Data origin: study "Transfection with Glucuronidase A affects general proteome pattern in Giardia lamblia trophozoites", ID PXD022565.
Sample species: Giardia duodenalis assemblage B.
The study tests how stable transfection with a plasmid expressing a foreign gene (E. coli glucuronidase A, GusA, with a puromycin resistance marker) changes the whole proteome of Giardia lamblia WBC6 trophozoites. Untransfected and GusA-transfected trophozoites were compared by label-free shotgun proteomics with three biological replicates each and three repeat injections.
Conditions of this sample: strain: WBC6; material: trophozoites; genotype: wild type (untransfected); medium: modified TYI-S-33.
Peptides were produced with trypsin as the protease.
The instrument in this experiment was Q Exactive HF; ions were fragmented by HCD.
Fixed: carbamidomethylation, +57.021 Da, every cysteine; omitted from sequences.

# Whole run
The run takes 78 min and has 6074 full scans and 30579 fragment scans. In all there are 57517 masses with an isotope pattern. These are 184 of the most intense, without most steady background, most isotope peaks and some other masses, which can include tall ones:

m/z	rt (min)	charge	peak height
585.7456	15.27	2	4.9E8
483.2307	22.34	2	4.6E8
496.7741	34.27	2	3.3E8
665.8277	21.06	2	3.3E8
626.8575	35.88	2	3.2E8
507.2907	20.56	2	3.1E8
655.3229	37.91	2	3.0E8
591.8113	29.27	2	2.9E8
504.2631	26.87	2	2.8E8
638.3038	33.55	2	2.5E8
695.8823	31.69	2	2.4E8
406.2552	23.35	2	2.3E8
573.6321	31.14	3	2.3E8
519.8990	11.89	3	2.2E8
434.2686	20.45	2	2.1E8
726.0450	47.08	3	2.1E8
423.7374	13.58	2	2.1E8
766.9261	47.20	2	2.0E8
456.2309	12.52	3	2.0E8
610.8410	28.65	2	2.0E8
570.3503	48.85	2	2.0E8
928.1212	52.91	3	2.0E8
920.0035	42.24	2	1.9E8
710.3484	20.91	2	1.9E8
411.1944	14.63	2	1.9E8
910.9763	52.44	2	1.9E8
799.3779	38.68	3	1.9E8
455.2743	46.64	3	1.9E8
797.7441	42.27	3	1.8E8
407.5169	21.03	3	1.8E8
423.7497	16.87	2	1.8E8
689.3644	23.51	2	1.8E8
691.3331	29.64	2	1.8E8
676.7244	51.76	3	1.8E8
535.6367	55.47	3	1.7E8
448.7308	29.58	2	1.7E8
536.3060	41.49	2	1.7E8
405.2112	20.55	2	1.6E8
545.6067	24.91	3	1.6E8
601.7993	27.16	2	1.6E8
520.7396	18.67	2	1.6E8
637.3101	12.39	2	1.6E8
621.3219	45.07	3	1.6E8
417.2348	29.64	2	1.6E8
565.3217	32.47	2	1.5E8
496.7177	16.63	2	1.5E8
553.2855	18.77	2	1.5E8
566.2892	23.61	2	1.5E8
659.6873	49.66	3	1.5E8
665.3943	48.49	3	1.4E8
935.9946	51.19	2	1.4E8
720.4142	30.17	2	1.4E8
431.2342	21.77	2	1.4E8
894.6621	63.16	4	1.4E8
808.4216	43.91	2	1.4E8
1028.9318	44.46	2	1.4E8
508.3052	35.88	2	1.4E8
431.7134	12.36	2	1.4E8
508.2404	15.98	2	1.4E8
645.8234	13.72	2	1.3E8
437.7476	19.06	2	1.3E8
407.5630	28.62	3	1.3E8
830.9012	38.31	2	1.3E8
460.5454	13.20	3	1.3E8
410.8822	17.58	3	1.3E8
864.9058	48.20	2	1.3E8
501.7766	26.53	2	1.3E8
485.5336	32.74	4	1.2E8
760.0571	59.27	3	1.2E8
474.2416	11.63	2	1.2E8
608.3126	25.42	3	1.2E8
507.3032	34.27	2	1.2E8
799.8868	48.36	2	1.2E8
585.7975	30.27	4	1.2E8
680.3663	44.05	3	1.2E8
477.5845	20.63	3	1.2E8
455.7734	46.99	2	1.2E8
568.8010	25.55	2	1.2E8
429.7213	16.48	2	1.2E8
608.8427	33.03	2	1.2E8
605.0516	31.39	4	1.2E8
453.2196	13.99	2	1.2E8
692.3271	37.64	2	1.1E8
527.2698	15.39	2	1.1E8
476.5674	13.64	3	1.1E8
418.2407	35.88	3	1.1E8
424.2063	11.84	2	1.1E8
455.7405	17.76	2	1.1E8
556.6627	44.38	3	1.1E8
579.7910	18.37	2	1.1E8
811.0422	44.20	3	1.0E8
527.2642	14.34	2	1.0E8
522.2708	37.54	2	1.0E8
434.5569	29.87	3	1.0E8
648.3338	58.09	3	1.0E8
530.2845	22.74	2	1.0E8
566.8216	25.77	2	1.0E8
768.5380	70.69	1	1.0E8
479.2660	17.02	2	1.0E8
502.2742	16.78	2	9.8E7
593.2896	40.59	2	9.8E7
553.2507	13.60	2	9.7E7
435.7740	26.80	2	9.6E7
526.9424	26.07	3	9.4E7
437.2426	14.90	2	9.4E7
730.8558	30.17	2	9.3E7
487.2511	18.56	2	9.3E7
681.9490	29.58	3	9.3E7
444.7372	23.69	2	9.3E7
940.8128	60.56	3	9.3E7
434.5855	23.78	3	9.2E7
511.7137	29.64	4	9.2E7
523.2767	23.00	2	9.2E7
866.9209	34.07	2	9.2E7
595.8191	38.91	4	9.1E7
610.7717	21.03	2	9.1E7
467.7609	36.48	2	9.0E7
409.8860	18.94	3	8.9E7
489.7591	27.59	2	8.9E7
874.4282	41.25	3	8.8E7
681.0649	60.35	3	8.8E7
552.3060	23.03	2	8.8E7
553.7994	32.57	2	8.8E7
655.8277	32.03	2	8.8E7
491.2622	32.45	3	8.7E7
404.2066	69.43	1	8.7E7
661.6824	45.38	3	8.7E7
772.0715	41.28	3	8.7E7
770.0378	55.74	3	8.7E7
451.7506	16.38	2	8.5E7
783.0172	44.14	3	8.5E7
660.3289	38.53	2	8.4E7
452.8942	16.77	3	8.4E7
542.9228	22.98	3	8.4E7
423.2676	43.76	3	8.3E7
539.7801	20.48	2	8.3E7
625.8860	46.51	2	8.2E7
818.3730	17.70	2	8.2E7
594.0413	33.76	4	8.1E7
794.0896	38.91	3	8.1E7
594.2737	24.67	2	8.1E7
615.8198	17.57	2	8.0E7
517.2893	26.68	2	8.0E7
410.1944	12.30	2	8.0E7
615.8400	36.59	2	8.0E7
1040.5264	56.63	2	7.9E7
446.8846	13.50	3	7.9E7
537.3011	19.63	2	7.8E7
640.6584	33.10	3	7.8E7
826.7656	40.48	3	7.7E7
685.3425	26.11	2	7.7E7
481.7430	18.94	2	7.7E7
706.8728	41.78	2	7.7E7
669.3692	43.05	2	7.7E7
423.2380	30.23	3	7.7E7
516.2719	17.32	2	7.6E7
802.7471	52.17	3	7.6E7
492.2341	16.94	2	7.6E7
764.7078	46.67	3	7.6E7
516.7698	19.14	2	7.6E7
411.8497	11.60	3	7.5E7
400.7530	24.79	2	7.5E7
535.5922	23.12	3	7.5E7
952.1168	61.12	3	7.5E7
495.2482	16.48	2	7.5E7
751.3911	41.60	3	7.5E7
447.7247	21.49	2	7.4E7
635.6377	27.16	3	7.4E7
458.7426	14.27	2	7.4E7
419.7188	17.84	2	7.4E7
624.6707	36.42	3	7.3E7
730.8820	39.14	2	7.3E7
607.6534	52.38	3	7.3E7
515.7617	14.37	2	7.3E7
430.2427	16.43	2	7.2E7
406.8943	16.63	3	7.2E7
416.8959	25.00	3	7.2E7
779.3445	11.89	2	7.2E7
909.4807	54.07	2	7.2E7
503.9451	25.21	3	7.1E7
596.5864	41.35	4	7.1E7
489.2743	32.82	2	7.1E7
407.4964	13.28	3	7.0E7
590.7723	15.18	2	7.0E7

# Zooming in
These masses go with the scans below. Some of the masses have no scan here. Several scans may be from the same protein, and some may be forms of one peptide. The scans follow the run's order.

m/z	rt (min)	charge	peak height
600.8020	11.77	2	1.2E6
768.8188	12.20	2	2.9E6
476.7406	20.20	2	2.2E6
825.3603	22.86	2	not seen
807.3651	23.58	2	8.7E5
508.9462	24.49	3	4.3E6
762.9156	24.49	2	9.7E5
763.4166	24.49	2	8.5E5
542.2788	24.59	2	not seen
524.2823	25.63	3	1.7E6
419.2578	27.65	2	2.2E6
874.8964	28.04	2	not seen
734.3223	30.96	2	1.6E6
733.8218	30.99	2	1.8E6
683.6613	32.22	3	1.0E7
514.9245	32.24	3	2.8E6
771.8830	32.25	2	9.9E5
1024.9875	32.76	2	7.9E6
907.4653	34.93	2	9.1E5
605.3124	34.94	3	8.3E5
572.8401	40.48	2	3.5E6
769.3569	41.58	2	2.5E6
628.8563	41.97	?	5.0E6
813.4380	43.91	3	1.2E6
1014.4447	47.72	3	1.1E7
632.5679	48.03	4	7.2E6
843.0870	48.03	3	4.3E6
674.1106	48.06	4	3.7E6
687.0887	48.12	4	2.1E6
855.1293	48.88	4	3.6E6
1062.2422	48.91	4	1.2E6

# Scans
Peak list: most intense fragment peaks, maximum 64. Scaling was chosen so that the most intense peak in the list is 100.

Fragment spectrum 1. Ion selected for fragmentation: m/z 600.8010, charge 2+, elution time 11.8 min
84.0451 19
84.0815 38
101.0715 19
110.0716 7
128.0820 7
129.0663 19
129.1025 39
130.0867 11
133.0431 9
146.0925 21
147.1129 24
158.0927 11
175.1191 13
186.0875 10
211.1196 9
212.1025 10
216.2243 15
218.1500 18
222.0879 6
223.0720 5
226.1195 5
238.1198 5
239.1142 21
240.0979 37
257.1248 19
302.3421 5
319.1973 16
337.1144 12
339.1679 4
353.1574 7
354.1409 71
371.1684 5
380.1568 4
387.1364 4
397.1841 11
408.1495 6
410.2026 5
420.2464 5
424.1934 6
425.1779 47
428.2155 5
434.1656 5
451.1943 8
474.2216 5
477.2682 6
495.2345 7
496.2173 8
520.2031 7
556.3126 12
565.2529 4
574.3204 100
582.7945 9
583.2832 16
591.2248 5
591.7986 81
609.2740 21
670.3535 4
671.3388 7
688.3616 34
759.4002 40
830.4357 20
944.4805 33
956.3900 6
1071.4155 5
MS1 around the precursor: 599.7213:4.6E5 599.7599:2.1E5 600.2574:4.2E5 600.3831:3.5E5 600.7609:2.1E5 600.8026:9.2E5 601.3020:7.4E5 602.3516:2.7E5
Best match: QQNAANPGTTAK (prob. 99%)
Fragment matches: immonium Q-17 (84.0451), immonium K-17 (84.0815), a1 (101.0715), y1-18 (129.1025), y1-17 (130.0867), y1 (147.1129), internal NA-28 (158.0927), internal NA (186.0875), internal NP (212.1025), y2 (218.1500), b2-18 (239.1142), b2-17 (240.0979), b2 (257.1248), y3 (319.1973), b3-18 (353.1574), b3-17 (354.1409), b3 (371.1684), y4 (420.2464), b4-18 (424.1934), b4-17 (425.1779), internal PGTTA (428.2155), y5 (477.2682), b5-18 (495.2345), b5-17 (496.2173), y6-18 (556.3126), y6 (574.3204), prec-18^2 (591.7986), b6-18 (609.2740), y7-18 (670.3535), y7-17 (671.3388), y7 (688.3616), y8 (759.4002), y9 (830.4357), y10 (944.4805)

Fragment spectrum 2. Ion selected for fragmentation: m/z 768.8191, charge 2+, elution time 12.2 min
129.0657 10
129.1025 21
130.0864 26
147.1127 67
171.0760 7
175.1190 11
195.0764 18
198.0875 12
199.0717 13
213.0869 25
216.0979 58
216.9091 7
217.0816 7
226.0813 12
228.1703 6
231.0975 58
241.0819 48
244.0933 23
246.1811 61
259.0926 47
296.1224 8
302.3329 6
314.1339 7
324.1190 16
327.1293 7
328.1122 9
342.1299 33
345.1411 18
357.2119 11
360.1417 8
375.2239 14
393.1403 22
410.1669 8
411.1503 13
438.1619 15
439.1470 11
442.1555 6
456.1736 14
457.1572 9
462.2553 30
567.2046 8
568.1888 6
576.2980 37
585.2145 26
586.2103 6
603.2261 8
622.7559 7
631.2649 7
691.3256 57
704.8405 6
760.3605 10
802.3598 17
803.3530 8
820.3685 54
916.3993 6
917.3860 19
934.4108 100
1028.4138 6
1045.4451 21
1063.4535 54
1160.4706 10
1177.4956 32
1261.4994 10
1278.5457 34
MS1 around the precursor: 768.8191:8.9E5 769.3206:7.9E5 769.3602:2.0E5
Best match: EETNENEDNSEVK (prob. 99%)
Fragment matches: y1-18 (129.1025), y1-17 (130.0864), y1 (147.1127), internal TN-18 (198.0875), internal SE-18 (199.0717), internal TN (216.0979), internal SE (217.0816), internal NE-18 (226.0813), y2-18 (228.1703), a2 (231.0975), b2-18 (241.0819), internal NE (244.0933), y2 (246.1811), b2 (259.0926), internal ETN-18 (327.1293), b3-18 (342.1299), internal ETN (345.1411), y3-18 (357.2119), b3 (360.1417), y3 (375.2239), b4-18 (456.1736), b4-17 (457.1572), y4 (462.2553), y5 (576.2980), b5-18 (585.2145), b5 (603.2261), y11-17^2 (631.2649), y6 (691.3256), y7-18 (802.3598), y7 (820.3685), y8-18 (916.3993), y8-17 (917.3860), y8 (934.4108), y9-18 (1045.4451), y9 (1063.4535), y10-17 (1160.4706), y10 (1177.4956), y11 (1278.5457)

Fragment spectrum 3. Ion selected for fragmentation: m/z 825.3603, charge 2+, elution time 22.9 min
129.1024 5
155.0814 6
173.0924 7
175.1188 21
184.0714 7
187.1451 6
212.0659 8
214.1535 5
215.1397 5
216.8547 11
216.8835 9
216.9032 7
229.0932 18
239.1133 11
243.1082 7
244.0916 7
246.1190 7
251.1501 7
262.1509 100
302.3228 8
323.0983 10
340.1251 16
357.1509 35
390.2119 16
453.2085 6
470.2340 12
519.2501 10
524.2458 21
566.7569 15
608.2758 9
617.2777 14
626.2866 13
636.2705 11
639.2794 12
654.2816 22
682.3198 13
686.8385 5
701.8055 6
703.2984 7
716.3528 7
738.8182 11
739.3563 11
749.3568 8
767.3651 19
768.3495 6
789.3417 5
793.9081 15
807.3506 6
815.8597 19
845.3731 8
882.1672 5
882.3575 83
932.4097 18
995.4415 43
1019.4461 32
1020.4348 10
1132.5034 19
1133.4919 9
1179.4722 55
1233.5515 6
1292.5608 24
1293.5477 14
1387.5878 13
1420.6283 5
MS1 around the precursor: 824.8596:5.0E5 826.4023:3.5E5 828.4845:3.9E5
Best match: NAGDFCRFYQESR (prob. 75%); something else (prob. 25%)
Fragment matches: y1 (175.1188), b3 (243.1082), internal AGD (244.0916), y2 (262.1509), b4-18 (340.1251), y4 (519.2501), y5 (682.3198), y12^2 (768.3495), y9 (1292.5608)

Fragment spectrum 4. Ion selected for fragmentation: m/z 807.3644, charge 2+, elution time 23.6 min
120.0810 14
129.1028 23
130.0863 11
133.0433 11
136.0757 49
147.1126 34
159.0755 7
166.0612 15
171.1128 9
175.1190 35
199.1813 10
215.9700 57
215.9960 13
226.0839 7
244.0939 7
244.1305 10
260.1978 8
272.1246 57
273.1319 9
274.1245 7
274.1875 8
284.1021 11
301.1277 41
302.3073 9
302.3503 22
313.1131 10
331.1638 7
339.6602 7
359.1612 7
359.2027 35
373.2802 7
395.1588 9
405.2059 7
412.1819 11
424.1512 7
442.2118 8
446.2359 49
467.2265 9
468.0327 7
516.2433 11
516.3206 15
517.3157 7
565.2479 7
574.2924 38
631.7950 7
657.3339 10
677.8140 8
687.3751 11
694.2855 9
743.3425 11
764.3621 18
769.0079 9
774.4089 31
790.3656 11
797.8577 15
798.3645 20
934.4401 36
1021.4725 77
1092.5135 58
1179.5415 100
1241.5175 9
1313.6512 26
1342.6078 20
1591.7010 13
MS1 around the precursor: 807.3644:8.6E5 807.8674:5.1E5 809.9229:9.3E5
Best match: GDVYSASCSIQSPSR (prob. 99%)
Fragment matches: immonium C(cam) (133.0433), immonium Y (136.0757), internal SA (159.0755), y1 (175.1190), a3 (244.1305), b3 (272.1246), y3 (359.2027), y4 (446.2359), y5 (574.2924), y6 (687.3751), y7 (774.4089), prec-18^2 (798.3645), y8 (934.4401), y9 (1021.4725), y10 (1092.5135), y11 (1179.5415), y12 (1342.6078)

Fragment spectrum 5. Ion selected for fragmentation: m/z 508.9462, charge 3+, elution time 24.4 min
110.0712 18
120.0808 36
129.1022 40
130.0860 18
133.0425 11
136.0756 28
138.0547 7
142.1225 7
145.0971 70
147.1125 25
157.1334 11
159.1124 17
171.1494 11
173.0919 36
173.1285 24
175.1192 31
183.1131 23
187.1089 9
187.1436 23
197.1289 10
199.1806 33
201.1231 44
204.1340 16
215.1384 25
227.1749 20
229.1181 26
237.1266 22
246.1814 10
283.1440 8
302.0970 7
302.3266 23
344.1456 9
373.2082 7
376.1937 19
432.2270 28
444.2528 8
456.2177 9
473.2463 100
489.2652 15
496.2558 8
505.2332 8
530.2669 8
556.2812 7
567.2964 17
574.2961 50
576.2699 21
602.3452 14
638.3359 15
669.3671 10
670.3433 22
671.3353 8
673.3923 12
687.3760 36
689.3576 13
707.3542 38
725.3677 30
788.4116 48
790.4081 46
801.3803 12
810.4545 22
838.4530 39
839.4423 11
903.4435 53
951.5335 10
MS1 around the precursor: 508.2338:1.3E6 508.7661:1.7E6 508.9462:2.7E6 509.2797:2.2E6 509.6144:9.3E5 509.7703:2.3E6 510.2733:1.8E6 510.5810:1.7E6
Best match: ARPNGAASLLTPSGGR (prob. 99%)
Fragment matches: y1 (175.1192), y5^2 (237.1266), y4 (376.1937), y9^2 (444.2528), y5-17 (456.2177), y5 (473.2463), b5 (496.2558), y6-18 (556.2812), b6 (567.2964), y6 (574.2961), b7 (638.3359), y7-18 (669.3671), y7-17 (670.3433), y7 (687.3760), b8-18 (707.3542), b8 (725.3677), a9 (810.4545), b9 (838.4530), b10 (951.5335)

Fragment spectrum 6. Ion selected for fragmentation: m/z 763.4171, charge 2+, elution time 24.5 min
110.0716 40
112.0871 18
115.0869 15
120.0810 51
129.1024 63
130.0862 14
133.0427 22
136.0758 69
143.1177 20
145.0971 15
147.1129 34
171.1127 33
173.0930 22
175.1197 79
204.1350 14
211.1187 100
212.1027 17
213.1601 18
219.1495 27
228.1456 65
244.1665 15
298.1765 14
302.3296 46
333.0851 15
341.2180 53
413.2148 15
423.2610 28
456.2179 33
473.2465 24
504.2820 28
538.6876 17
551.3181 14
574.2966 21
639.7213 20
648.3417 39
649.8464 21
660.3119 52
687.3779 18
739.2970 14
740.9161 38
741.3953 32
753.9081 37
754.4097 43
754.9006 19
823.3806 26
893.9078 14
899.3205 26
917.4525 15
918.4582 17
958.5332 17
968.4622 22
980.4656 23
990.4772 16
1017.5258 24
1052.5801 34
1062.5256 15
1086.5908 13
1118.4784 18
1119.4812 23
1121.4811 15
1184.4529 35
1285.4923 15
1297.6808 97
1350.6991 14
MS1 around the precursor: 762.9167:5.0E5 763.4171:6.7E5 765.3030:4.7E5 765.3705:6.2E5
Best match: ARPNGAASLLTPSGGR with an M+1 precursor (prob. 90%)
Fragment matches: immonium R-17 (112.0871), y1 (175.1197), b2-17 (211.1187), b2 (228.1456), y5-17 (456.2179), y5 (473.2465), y6 (574.2966), y7 (687.3779), prec-18^2 (753.9081), prec-17^2 (754.4097), y10 (958.5332), b11 (1052.5801), y12 (1086.5908), y14 (1297.6808), b15 (1350.6991)

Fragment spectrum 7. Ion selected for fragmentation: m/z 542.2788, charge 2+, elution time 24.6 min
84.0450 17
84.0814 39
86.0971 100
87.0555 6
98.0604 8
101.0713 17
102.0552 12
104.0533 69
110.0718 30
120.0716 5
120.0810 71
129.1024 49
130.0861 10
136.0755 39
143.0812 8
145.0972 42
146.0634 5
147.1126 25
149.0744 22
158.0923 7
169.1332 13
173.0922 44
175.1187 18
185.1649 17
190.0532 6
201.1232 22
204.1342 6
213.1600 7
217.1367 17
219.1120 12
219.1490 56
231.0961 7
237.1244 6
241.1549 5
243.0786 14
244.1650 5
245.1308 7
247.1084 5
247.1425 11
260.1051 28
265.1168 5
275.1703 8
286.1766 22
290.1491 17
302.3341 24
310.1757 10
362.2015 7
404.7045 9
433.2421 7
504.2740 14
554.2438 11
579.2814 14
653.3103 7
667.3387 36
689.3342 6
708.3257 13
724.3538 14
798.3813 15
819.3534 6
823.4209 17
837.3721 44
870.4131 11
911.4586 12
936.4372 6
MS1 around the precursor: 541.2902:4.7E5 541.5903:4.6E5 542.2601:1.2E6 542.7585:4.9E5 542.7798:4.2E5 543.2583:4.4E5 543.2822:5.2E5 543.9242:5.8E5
Best match: TALMYAASAGK (prob. 99%)
Fragment matches: immonium K-17 (84.0814), immonium L/I (86.0971), immonium M (104.0533), y1-18 (129.1024), y1-17 (130.0861), immonium Y (136.0755), a2 (145.0972), y1 (147.1126), b2 (173.0922), y2 (204.1342), y3 (275.1703), b3 (286.1766), y4 (362.2015), y5 (433.2421), y6 (504.2740), y7 (667.3387), y8 (798.3813), y9 (911.4586)

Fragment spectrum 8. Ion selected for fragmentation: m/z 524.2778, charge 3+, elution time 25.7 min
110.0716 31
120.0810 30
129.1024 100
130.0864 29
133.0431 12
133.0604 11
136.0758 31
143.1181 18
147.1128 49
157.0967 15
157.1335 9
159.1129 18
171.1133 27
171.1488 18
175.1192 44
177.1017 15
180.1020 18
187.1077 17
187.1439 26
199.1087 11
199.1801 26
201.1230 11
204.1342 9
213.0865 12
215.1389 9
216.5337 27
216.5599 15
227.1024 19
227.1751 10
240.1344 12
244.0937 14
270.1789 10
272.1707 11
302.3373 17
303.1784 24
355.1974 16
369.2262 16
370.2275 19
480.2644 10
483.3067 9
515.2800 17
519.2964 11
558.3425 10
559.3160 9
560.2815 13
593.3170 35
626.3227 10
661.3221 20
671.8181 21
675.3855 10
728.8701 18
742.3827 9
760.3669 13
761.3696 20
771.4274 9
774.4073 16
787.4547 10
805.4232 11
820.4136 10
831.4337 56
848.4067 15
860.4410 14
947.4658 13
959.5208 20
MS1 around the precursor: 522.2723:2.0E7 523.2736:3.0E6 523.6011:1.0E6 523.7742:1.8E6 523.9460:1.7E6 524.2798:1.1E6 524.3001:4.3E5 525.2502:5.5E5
Best match: LGVDPEKGLTQEQR with an M+1 precursor (prob. 99%)
Fragment matches: a2 (143.1181), b2 (171.1133), y1 (175.1192), b3 (270.1789), y2 (303.1784), internal PEK (355.1974), y8^2 (480.2644), y4 (560.2815), y10^2 (593.3170), y5 (661.3221), y13^2 (728.8701), y6 (774.4073), y7 (831.4337), y8 (959.5208)

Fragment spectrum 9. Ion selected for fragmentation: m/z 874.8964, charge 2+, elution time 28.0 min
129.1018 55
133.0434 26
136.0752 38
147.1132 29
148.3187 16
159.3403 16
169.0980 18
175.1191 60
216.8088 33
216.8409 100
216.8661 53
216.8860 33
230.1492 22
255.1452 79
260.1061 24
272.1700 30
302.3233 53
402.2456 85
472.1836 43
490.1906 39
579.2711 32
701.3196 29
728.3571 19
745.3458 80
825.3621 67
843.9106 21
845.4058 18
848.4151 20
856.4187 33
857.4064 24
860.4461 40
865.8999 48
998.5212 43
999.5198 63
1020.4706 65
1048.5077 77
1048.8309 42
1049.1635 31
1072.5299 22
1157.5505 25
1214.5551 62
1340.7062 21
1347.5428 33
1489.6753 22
Best match: VCAGFGHCITEDGVAR (prob. 99%)
Fragment matches: immonium C(cam) (133.0434), y1 (175.1191), b2 (260.1061), y4 (402.2456), y10^2 (579.2711), y13-17^2 (701.3196), y14^2 (745.3458), y15^2 (825.3621), y8 (860.4461), y9 (1020.4706), y11 (1214.5551), b12 (1347.5428), y14 (1489.6753)

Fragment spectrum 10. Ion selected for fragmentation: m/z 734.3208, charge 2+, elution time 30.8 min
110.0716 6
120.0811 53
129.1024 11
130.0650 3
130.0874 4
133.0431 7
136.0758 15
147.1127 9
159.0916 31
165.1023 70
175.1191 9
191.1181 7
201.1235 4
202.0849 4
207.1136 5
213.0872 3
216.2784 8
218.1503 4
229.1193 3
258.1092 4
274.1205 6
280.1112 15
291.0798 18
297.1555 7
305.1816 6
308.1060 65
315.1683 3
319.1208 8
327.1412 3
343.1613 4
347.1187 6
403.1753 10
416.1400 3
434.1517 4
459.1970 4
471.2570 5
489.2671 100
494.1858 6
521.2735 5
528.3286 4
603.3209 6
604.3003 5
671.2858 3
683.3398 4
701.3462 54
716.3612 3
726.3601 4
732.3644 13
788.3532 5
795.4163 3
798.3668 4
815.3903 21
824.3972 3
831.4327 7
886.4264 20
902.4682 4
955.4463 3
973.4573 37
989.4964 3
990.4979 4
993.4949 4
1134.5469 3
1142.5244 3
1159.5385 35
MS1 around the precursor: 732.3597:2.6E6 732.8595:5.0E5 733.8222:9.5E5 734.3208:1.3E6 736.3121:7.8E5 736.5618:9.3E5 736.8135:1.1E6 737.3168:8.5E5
Best match: FCWSANPDPSSAK with an M+1 precursor (prob. 99%)
Fragment matches: immonium F (120.0811), y1-18 (129.1024), y1-17 (130.0874), immonium C(cam) (133.0431), y1 (147.1127), immonium W (159.0916), y2-17 (201.1235), internal PD (213.0872), y2 (218.1503), internal WS (274.1205), a2 (280.1112), y3 (305.1816), b2 (308.1060), internal CW-28 (319.1208), internal PSSA (343.1613), internal CW (347.1187), internal CWS-18 (416.1400), internal CWS (434.1517), internal WSAN (459.1970), y5-18 (471.2570), y5 (489.2671), b3 (494.1858), y7-18 (683.3398), y7 (701.3462), y8-17 (798.3668), y8 (815.3903), y9 (886.4264), y10-18 (955.4463), y10 (973.4573), y11 (1159.5385)

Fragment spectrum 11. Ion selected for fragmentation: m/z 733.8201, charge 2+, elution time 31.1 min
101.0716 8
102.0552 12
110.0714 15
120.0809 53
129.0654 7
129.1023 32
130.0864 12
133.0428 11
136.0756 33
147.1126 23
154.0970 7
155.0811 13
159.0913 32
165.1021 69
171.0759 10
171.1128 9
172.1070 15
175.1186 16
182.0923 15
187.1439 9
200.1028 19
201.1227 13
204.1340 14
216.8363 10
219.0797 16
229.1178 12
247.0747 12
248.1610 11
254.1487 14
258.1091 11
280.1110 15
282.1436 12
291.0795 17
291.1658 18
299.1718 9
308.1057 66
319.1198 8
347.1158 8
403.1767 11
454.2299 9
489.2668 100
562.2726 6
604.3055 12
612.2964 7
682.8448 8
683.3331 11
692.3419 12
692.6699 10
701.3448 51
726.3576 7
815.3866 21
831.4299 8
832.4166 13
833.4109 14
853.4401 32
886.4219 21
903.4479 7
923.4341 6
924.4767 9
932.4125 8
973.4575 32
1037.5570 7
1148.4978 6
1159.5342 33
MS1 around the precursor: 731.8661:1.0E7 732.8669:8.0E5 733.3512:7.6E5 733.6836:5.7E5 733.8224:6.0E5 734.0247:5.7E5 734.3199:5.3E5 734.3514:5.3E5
Best match: FCWSANPDPSSAK (prob. 99%)
Fragment matches: immonium F (120.0809), y1-18 (129.1023), y1-17 (130.0864), immonium C(cam) (133.0428), y1 (147.1126), immonium W (159.0913), y2-17 (201.1227), a2 (280.1110), b2 (308.1057), internal CW-28 (319.1198), internal CW (347.1158), y5 (489.2668), y7-18 (683.3331), y7 (701.3448), y8 (815.3866), y9 (886.4219), y10 (973.4575), y11 (1159.5342)

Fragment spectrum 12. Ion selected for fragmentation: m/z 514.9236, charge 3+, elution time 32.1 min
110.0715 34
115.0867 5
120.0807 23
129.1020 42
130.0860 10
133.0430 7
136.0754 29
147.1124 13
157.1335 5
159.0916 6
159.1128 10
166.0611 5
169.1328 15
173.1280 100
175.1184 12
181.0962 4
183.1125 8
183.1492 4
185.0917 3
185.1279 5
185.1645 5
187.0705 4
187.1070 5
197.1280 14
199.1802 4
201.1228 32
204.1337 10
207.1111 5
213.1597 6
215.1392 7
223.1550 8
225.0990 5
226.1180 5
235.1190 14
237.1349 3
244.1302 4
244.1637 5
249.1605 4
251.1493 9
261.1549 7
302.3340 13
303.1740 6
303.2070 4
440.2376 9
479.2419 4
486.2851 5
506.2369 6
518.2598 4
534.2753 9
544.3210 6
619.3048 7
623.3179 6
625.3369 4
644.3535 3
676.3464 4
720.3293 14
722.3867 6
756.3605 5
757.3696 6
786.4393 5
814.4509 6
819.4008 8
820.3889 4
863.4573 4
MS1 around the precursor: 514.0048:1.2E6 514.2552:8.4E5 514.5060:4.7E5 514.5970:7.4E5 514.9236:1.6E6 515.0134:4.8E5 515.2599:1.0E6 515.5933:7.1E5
Best match: SIEGLSHVADLCNK (prob. 90%)
Fragment matches: immonium H (110.0715), y1-18 (129.1020), y1-17 (130.0860), immonium C(cam) (133.0430), y1 (147.1124), a2 (173.1280), b2-18 (183.1125), b2 (201.1228), y2-17 (244.1302), y2 (261.1549), y6 (720.3293), y7 (819.4008)

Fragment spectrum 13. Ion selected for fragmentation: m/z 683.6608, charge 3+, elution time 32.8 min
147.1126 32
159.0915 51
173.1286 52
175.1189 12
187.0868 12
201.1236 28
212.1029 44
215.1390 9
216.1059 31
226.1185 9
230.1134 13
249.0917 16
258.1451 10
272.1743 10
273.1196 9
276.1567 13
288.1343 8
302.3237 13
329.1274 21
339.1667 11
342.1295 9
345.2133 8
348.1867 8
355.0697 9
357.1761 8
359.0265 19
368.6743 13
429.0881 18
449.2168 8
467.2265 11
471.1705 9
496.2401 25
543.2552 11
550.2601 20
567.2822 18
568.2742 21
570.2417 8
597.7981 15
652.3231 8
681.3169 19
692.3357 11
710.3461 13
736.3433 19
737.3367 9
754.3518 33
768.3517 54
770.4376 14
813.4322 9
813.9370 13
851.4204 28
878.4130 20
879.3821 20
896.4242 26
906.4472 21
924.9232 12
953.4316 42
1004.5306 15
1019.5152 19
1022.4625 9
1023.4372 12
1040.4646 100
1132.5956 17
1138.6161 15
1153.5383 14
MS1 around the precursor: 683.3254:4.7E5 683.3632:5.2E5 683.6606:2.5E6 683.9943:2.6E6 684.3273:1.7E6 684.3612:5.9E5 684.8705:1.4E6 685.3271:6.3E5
Best match: AAPNPSATWISGQSNAGYEK (prob. 99%)
Fragment matches: y1 (147.1126), immonium W (159.0915), internal IS-28 (173.1286), internal IS (201.1236), internal PN (212.1029), y2-18 (258.1451), internal SGQ (273.1196), y2 (276.1567), internal TW (288.1343), internal PSAT (357.1761), internal PNPSA (467.2265), y4 (496.2401), internal PSATW (543.2552), y5 (567.2822), y11-18^2 (568.2742), y6 (681.3169), b8-18 (692.3357), b8 (710.3461), y7 (768.3517), b9-18 (878.4130), b9 (896.4242), y9 (953.4316), y10-18 (1022.4625), y10-17 (1023.4372), y10 (1040.4646), y11 (1153.5383)

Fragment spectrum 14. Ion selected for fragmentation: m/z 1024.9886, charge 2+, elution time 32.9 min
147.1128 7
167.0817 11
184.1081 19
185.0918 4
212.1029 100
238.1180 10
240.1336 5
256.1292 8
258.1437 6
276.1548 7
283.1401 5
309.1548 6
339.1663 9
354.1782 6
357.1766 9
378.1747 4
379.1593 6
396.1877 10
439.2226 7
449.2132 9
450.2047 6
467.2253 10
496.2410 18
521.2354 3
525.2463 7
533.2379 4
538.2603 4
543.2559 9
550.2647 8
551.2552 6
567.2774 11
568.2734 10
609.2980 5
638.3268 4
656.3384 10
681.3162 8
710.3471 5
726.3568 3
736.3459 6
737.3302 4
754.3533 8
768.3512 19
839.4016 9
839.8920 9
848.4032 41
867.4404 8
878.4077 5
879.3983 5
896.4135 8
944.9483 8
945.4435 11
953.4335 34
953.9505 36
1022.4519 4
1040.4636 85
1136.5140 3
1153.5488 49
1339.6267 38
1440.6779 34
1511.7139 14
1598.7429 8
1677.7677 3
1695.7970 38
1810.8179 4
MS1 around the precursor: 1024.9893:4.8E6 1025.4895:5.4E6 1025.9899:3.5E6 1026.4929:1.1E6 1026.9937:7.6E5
The same neutral mass as scan 13, at another charge and at about the same time. The peaks in common include scan 13's y1, y2, y4, y5, y6, y7, y9 and y10.
Best match: AAPNPSATWISGQSNAGYEK (prob. 99%)
Fragment matches: y1 (147.1128), internal PS-18 (167.0817), internal PN-28 (184.1081), internal PS (185.0918), internal PN (212.1029), internal PSA-18 (238.1180), b3 (240.1336), internal PSA (256.1292), y2-18 (258.1437), y2 (276.1548), internal APN (283.1401), internal PNP (309.1548), b4 (354.1782), internal PSAT (357.1766), internal PNPS (396.1877), y3 (439.2226), internal PNPSA (467.2253), y4 (496.2410), b6-17 (521.2354), b6 (538.2603), internal PSATW (543.2559), y5 (567.2774), y11-18^2 (568.2734), b7 (609.2980), internal PSATWI (656.3384), y6 (681.3162), b8 (710.3471), y7 (768.3512), y16-18^2 (839.4016), y16-17^2 (839.8920), y16^2 (848.4032), b9-18 (878.4077), b9-17 (879.3983), y18-18^2 (944.9483), y18-17^2 (945.4435), y9 (953.4335), y18^2 (953.9505), y10-18 (1022.4519), y10 (1040.4636), y11-17 (1136.5140), y12 (1339.6267), y13 (1440.6779), y14 (1511.7139), y15 (1598.7429), y16 (1695.7970)

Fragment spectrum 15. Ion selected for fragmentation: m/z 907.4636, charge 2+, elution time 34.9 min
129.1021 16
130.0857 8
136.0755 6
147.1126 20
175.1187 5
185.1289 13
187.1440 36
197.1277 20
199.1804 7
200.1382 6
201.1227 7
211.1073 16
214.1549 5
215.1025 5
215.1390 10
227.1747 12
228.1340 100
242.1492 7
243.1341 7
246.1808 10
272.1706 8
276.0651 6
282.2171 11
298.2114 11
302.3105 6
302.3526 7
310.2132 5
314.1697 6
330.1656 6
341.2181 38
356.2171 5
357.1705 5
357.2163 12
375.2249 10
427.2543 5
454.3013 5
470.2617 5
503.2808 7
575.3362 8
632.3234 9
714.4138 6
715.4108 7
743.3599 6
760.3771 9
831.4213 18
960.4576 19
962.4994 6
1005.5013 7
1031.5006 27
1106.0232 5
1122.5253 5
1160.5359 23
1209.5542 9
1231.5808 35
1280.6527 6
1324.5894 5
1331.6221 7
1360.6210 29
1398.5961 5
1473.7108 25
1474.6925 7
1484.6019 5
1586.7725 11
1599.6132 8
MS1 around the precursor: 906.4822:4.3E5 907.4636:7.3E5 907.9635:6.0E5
Best match: VQILEAEAEAQEQEVK (prob. 99%)
Fragment matches: y1-18 (129.1021), y1-17 (130.0857), y1 (147.1126), internal IL-28 (199.1804), a2 (200.1382), b2-17 (211.1073), internal QI-28 (214.1549), internal LE-28 (215.1390), internal IL (227.1747), b2 (228.1340), internal QI (242.1492), internal LE (243.1341), y2 (246.1808), internal LEA (314.1697), b3 (341.2181), internal ILE (356.2171), y3-18 (357.2163), y3 (375.2249), internal ILEA (427.2543), b4 (454.3013), y4 (503.2808), y5 (632.3234), y6-17 (743.3599), y6 (760.3771), y7 (831.4213), y8 (960.4576), y9 (1031.5006), y10 (1160.5359), y11 (1231.5808), y12 (1360.6210), y13 (1473.7108), y14 (1586.7725)

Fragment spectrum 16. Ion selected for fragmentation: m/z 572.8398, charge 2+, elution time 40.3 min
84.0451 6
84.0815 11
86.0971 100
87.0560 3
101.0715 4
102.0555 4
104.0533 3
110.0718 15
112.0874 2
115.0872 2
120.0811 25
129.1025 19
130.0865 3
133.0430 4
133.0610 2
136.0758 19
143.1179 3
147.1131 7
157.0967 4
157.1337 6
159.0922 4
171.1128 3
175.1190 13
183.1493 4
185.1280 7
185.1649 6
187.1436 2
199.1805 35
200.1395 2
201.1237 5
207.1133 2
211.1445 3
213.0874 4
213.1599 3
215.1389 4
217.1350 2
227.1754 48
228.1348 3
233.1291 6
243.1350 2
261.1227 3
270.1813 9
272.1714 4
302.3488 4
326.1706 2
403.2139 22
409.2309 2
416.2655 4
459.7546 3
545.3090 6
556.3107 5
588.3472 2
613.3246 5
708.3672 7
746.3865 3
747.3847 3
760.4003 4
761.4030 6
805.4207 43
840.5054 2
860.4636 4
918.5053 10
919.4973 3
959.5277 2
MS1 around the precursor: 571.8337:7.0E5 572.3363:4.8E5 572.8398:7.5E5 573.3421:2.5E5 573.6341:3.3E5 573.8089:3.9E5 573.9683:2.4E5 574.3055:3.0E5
Best match: ILLPYEAGIR (prob. 95%)
Fragment matches: immonium E-18 (84.0451), immonium L/I (86.0971), immonium E (102.0555), immonium R-17 (112.0874), immonium Y (136.0758), internal GI-28 (143.1179), internal GI (171.1128), y1 (175.1190), internal LP-28 (183.1493), a2 (199.1805), internal LP (211.1445), b2 (227.1754), internal PY-28 (233.1291), internal PY (261.1227), y7^2 (403.2139), y4 (416.2655), y8^2 (459.7546), y5 (545.3090), y6 (708.3672), y7 (805.4207), y8 (918.5053)

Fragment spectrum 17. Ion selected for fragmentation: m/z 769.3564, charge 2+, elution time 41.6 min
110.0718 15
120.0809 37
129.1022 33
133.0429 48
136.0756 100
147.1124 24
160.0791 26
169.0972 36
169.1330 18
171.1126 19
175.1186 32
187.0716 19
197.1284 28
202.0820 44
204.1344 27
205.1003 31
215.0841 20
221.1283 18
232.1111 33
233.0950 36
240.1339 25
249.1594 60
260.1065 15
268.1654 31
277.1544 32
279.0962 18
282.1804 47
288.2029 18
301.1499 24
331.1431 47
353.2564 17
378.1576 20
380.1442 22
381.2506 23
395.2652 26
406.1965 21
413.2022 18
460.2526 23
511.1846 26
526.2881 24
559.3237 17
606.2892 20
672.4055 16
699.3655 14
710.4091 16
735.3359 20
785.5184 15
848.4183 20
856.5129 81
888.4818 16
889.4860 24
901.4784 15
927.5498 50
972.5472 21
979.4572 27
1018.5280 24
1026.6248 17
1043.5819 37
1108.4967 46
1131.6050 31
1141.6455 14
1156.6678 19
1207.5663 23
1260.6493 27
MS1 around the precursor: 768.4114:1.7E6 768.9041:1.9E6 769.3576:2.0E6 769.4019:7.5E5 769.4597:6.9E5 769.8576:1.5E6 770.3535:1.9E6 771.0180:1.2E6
Best match: VACVEMLECIEGK (prob. 99%)
Fragment matches: y1-18 (129.1022), immonium C(cam) (133.0429), y1 (147.1124), b2 (171.1126), y2 (204.1344), b3 (331.1431), y5 (606.2892), y6 (735.3359), y7 (848.4183), y8 (979.4572), y9 (1108.4967), y10 (1207.5663)

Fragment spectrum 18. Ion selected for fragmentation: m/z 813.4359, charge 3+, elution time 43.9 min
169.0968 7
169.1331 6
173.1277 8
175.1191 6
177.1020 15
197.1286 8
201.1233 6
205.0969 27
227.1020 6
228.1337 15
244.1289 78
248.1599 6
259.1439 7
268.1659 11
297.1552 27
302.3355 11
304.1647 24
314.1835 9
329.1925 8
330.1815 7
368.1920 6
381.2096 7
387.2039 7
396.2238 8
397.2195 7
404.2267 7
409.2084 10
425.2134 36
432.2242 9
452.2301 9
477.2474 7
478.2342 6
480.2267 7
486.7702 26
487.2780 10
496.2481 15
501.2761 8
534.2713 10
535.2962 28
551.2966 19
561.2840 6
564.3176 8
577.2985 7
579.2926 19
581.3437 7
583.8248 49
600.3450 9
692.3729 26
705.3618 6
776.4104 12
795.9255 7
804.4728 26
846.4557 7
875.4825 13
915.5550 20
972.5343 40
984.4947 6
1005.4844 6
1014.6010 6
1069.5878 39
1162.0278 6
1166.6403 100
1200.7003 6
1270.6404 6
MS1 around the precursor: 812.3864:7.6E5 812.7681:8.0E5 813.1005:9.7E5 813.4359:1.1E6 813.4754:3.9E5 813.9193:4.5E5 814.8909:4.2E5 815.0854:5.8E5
Best match: GFVFGAPVAPAQQPPPPSTQLTTK with an M+2 precursor (prob. 90%)
Fragment matches: internal AP (169.0968), internal PV-28 (169.1331), a2 (177.1020), internal PV (197.1286), b2 (205.0969), y2 (248.1599), internal APV (268.1659), internal PAQ (297.1552), b3 (304.1647), internal APAQ (368.1920), y7-17^2 (381.2096), internal PAQQ (425.2134), y9^2 (486.7702), y10^2 (535.2962), a6 (551.2966), b6-18 (561.2840), internal PVAPAQ (564.3176), internal PPPPST (577.2985), b6 (579.2926), y11^2 (583.8248), y15^2 (795.9255), b9 (846.4557), y8 (875.4825), y9 (972.5343), y10 (1069.5878), y11 (1166.6403)

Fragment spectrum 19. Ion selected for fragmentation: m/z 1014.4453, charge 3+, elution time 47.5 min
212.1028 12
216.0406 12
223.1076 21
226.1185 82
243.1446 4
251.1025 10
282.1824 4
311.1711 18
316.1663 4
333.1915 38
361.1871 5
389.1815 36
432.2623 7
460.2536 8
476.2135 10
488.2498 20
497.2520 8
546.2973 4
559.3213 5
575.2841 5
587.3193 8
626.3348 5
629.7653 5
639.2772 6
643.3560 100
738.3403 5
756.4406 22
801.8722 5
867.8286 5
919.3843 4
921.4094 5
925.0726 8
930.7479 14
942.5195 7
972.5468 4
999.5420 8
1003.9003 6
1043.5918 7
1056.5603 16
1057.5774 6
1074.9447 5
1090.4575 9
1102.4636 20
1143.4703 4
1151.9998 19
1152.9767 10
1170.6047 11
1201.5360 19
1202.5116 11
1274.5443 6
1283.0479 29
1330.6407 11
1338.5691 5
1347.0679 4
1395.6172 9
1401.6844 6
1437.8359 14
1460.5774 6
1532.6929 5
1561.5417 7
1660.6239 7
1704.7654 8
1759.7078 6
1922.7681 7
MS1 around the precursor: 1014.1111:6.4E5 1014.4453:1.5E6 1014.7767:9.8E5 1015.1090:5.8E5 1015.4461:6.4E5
Best match: no peptide assigned

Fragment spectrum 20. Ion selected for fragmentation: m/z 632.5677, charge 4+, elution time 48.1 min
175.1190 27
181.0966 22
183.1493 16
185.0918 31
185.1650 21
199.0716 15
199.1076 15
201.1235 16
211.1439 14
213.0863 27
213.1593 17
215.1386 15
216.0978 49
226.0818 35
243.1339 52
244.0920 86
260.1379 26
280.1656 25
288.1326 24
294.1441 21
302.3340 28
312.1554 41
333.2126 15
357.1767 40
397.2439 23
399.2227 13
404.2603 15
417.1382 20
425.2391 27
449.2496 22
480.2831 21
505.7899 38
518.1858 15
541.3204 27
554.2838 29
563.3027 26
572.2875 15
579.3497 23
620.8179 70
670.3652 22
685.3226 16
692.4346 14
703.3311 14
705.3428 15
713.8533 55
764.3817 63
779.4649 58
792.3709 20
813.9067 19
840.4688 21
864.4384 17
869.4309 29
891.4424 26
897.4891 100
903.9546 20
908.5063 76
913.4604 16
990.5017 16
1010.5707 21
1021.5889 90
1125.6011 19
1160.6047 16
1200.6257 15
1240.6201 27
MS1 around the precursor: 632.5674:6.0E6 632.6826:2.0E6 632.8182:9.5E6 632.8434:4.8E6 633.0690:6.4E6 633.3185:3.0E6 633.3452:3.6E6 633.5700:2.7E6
Best match: ETVIEMPTVTWDDIGGLEHTKR (prob. 99%)
Fragment matches: y1 (175.1190), internal PT-18 (181.0966), internal VI-28 (185.1650), internal PT (199.1076), internal TV (201.1235), b2-18 (213.0863), internal VI (213.1593), internal IE-28 (215.1386), internal IE (243.1339), internal TW-28 (260.1379), internal TW (288.1326), b3-18 (312.1554), internal PTVT (399.2227), y3 (404.2603), internal WDD (417.1382), b4-18 (425.2391), y8^2 (449.2496), y9^2 (505.7899), internal TWDD (518.1858), y4 (541.3204), b5-18 (554.2838), y10^2 (563.3027), b5 (572.2875), y11^2 (620.8179), y5 (670.3652), b6-18 (685.3226), b6 (703.3311), y12-17^2 (705.3428), y12^2 (713.8533), y13^2 (764.3817), y14^2 (813.9067), y7 (840.4688), y15^2 (864.4384), y8 (897.4891), y16-18^2 (903.9546), y9 (1010.5707), y10 (1125.6011), y11 (1240.6201)
Likely also present: NELESLVFSVK (2+, m/z 632.84): b2 (244.0920), y3 (333.2126), b3 (357.1767), y4 (480.2831), y5 (579.3497), y6 (692.4346), y7 (779.4649), y8 (908.5063), y9 (1021.5889)

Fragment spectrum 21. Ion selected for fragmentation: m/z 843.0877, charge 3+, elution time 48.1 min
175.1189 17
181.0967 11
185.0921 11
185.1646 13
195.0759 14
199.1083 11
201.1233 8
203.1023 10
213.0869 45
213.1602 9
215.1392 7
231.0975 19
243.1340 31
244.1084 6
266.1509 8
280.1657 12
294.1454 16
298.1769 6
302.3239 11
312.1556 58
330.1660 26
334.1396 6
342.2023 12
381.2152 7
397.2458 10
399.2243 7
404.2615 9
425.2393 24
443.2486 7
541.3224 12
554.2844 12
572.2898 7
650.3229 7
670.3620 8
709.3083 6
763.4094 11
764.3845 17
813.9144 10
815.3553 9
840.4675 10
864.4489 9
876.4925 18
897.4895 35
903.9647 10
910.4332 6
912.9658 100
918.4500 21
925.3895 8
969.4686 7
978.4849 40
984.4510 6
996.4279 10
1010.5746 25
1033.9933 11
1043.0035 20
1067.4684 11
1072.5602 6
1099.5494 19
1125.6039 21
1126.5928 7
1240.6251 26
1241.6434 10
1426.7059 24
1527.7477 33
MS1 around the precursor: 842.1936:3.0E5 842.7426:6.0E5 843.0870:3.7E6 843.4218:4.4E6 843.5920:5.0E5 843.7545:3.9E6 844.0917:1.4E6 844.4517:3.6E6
The same neutral mass as scan 20, at another charge and at about the same time. Shared peaks include scan 20's y5, y7, y8, y9, y10, y11, y13^2 and y14^2.
Best match: ETVIEMPTVTWDDIGGLEHTKR (prob. 99%)
Fragment matches: y1 (175.1189), internal PT-18 (181.0967), internal VI-28 (185.1646), internal PT (199.1083), internal TV (201.1233), a2 (203.1023), b2-18 (213.0869), internal VI (213.1602), internal IE-28 (215.1392), b2 (231.0975), internal IE (243.1340), internal PTV-18 (280.1657), internal PTV (298.1769), b3-18 (312.1556), b3 (330.1660), internal VIE (342.2023), internal PTVT (399.2243), y3 (404.2615), b4-18 (425.2393), b4 (443.2486), y4 (541.3224), b5-18 (554.2844), b5 (572.2898), y5 (670.3620), y13^2 (764.3845), y14^2 (813.9144), y7 (840.4675), y8 (897.4895), y16-18^2 (903.9647), y16^2 (912.9658), y17^2 (978.4849), y9 (1010.5746), y18-18^2 (1033.9933), y18^2 (1043.0035), y19^2 (1099.5494), y10 (1125.6039), y11 (1240.6251), y12 (1426.7059), y13 (1527.7477)

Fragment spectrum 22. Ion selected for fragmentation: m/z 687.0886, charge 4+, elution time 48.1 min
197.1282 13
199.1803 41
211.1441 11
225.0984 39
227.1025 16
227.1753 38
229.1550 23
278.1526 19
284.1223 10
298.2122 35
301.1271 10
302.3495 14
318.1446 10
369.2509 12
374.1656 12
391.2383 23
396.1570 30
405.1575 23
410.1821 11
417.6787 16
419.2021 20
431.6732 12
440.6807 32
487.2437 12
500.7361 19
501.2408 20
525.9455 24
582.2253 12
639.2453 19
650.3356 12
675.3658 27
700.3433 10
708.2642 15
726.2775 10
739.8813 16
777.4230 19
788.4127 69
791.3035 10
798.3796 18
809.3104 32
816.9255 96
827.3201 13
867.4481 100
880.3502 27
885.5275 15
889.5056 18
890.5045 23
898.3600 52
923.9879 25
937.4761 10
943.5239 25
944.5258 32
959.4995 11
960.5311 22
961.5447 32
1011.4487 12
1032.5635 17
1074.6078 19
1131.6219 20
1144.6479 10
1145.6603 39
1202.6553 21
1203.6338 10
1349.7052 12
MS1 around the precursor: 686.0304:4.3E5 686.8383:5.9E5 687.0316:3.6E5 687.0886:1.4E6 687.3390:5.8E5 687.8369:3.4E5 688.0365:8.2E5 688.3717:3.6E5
Best match: SHNAGDGSTALTGPEFAVQLREDLMK with an M+1 precursor (prob. 99%)
Fragment matches: b2 (225.0984), internal PE (227.1025), y2 (278.1526), internal GPE (284.1223), y3 (391.2383), b9-18^2 (405.1575), b4 (410.1821), b10-18^2 (440.6807), y13^3 (525.9455), b6 (582.2253), b7 (639.2453), y11^2 (675.3658), b8-18 (708.2642), b8 (726.2775), y12^2 (739.8813), y13^2 (788.4127), b9-18 (809.3104), y14^2 (816.9255), b9 (827.3201), y15^2 (867.4481), b10-18 (880.3502), b10 (898.3600), y16^2 (923.9879), y17^2 (959.4995), b11 (1011.4487), y8 (1032.5635), y9 (1131.6219), y10 (1202.6553), y11 (1349.7052)

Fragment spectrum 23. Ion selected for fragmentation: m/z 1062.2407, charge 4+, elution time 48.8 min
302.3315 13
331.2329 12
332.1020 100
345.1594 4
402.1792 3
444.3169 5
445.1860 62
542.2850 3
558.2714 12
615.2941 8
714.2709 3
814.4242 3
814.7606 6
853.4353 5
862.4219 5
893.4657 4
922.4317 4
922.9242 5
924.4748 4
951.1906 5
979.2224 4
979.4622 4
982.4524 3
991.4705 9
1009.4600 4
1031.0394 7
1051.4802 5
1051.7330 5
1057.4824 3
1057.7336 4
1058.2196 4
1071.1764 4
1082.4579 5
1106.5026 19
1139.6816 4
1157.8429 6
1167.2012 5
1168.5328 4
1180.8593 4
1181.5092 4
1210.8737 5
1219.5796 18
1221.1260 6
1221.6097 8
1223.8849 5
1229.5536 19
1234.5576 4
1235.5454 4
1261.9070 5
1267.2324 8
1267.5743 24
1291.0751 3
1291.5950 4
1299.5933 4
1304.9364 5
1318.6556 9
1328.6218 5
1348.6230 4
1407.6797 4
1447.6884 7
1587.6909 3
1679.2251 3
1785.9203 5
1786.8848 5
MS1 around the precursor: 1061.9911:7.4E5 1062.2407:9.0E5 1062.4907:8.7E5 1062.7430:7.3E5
Best match: none found

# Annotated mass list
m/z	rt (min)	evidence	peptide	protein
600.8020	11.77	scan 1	QQNAANPGTTAK	-
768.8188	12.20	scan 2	EETNENEDNSEVK	-
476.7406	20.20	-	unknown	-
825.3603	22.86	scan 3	NAGDFCRFYQESR (uncertain)	-
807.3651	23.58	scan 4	GDVYSASCSIQSPSR	-
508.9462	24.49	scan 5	ARPNGAASLLTPSGGR	-
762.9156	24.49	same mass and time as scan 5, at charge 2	ARPNGAASLLTPSGGR	-
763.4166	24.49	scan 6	ARPNGAASLLTPSGGR with an M+1 precursor	-
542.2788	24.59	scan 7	TALMYAASAGK	Protein 21.1 (A0A132NQC2)
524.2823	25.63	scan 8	LGVDPEKGLTQEQR with an M+1 precursor	-
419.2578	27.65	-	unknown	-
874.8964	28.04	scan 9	VCAGFGHCITEDGVAR	-
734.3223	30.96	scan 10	FCWSANPDPSSAK with an M+1 precursor	-
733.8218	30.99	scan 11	FCWSANPDPSSAK	-
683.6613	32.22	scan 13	AAPNPSATWISGQSNAGYEK	-
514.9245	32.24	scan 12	SIEGLSHVADLCNK	Protein 21.1 (A0A132NQC2)
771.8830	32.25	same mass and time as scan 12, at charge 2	SIEGLSHVADLCNK	Protein 21.1 (A0A132NQC2)
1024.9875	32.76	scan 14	AAPNPSATWISGQSNAGYEK	-
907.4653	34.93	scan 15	VQILEAEAEAQEQEVK	-
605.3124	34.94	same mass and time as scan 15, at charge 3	VQILEAEAEAQEQEVK	-
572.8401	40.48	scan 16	ILLPYEAGIR	Protein 21.1 (A0A132NQC2)
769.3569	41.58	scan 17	VACVEMLECIEGK	Protein 21.1 (A0A132NQC2)
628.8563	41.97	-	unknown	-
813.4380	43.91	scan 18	GFVFGAPVAPAQQPPPPSTQLTTK with an M+2 precursor	-
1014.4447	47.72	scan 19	unknown	-
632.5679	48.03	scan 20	ETVIEMPTVTWDDIGGLEHTKR	-
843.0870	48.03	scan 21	ETVIEMPTVTWDDIGGLEHTKR	-
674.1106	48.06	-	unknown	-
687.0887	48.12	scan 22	SHNAGDGSTALTGPEFAVQLREDLMK with an M+1 precursor	-
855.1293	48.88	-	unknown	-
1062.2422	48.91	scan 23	unknown	-

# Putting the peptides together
- Scans 7, 12, 16 and 17: 4 peptides of Protein 21.1 (QR46_3801, A0A132NQC2). These scans cover residues 516-528, 627-640, 925-934 and 1012-1022 of its 1161 residues.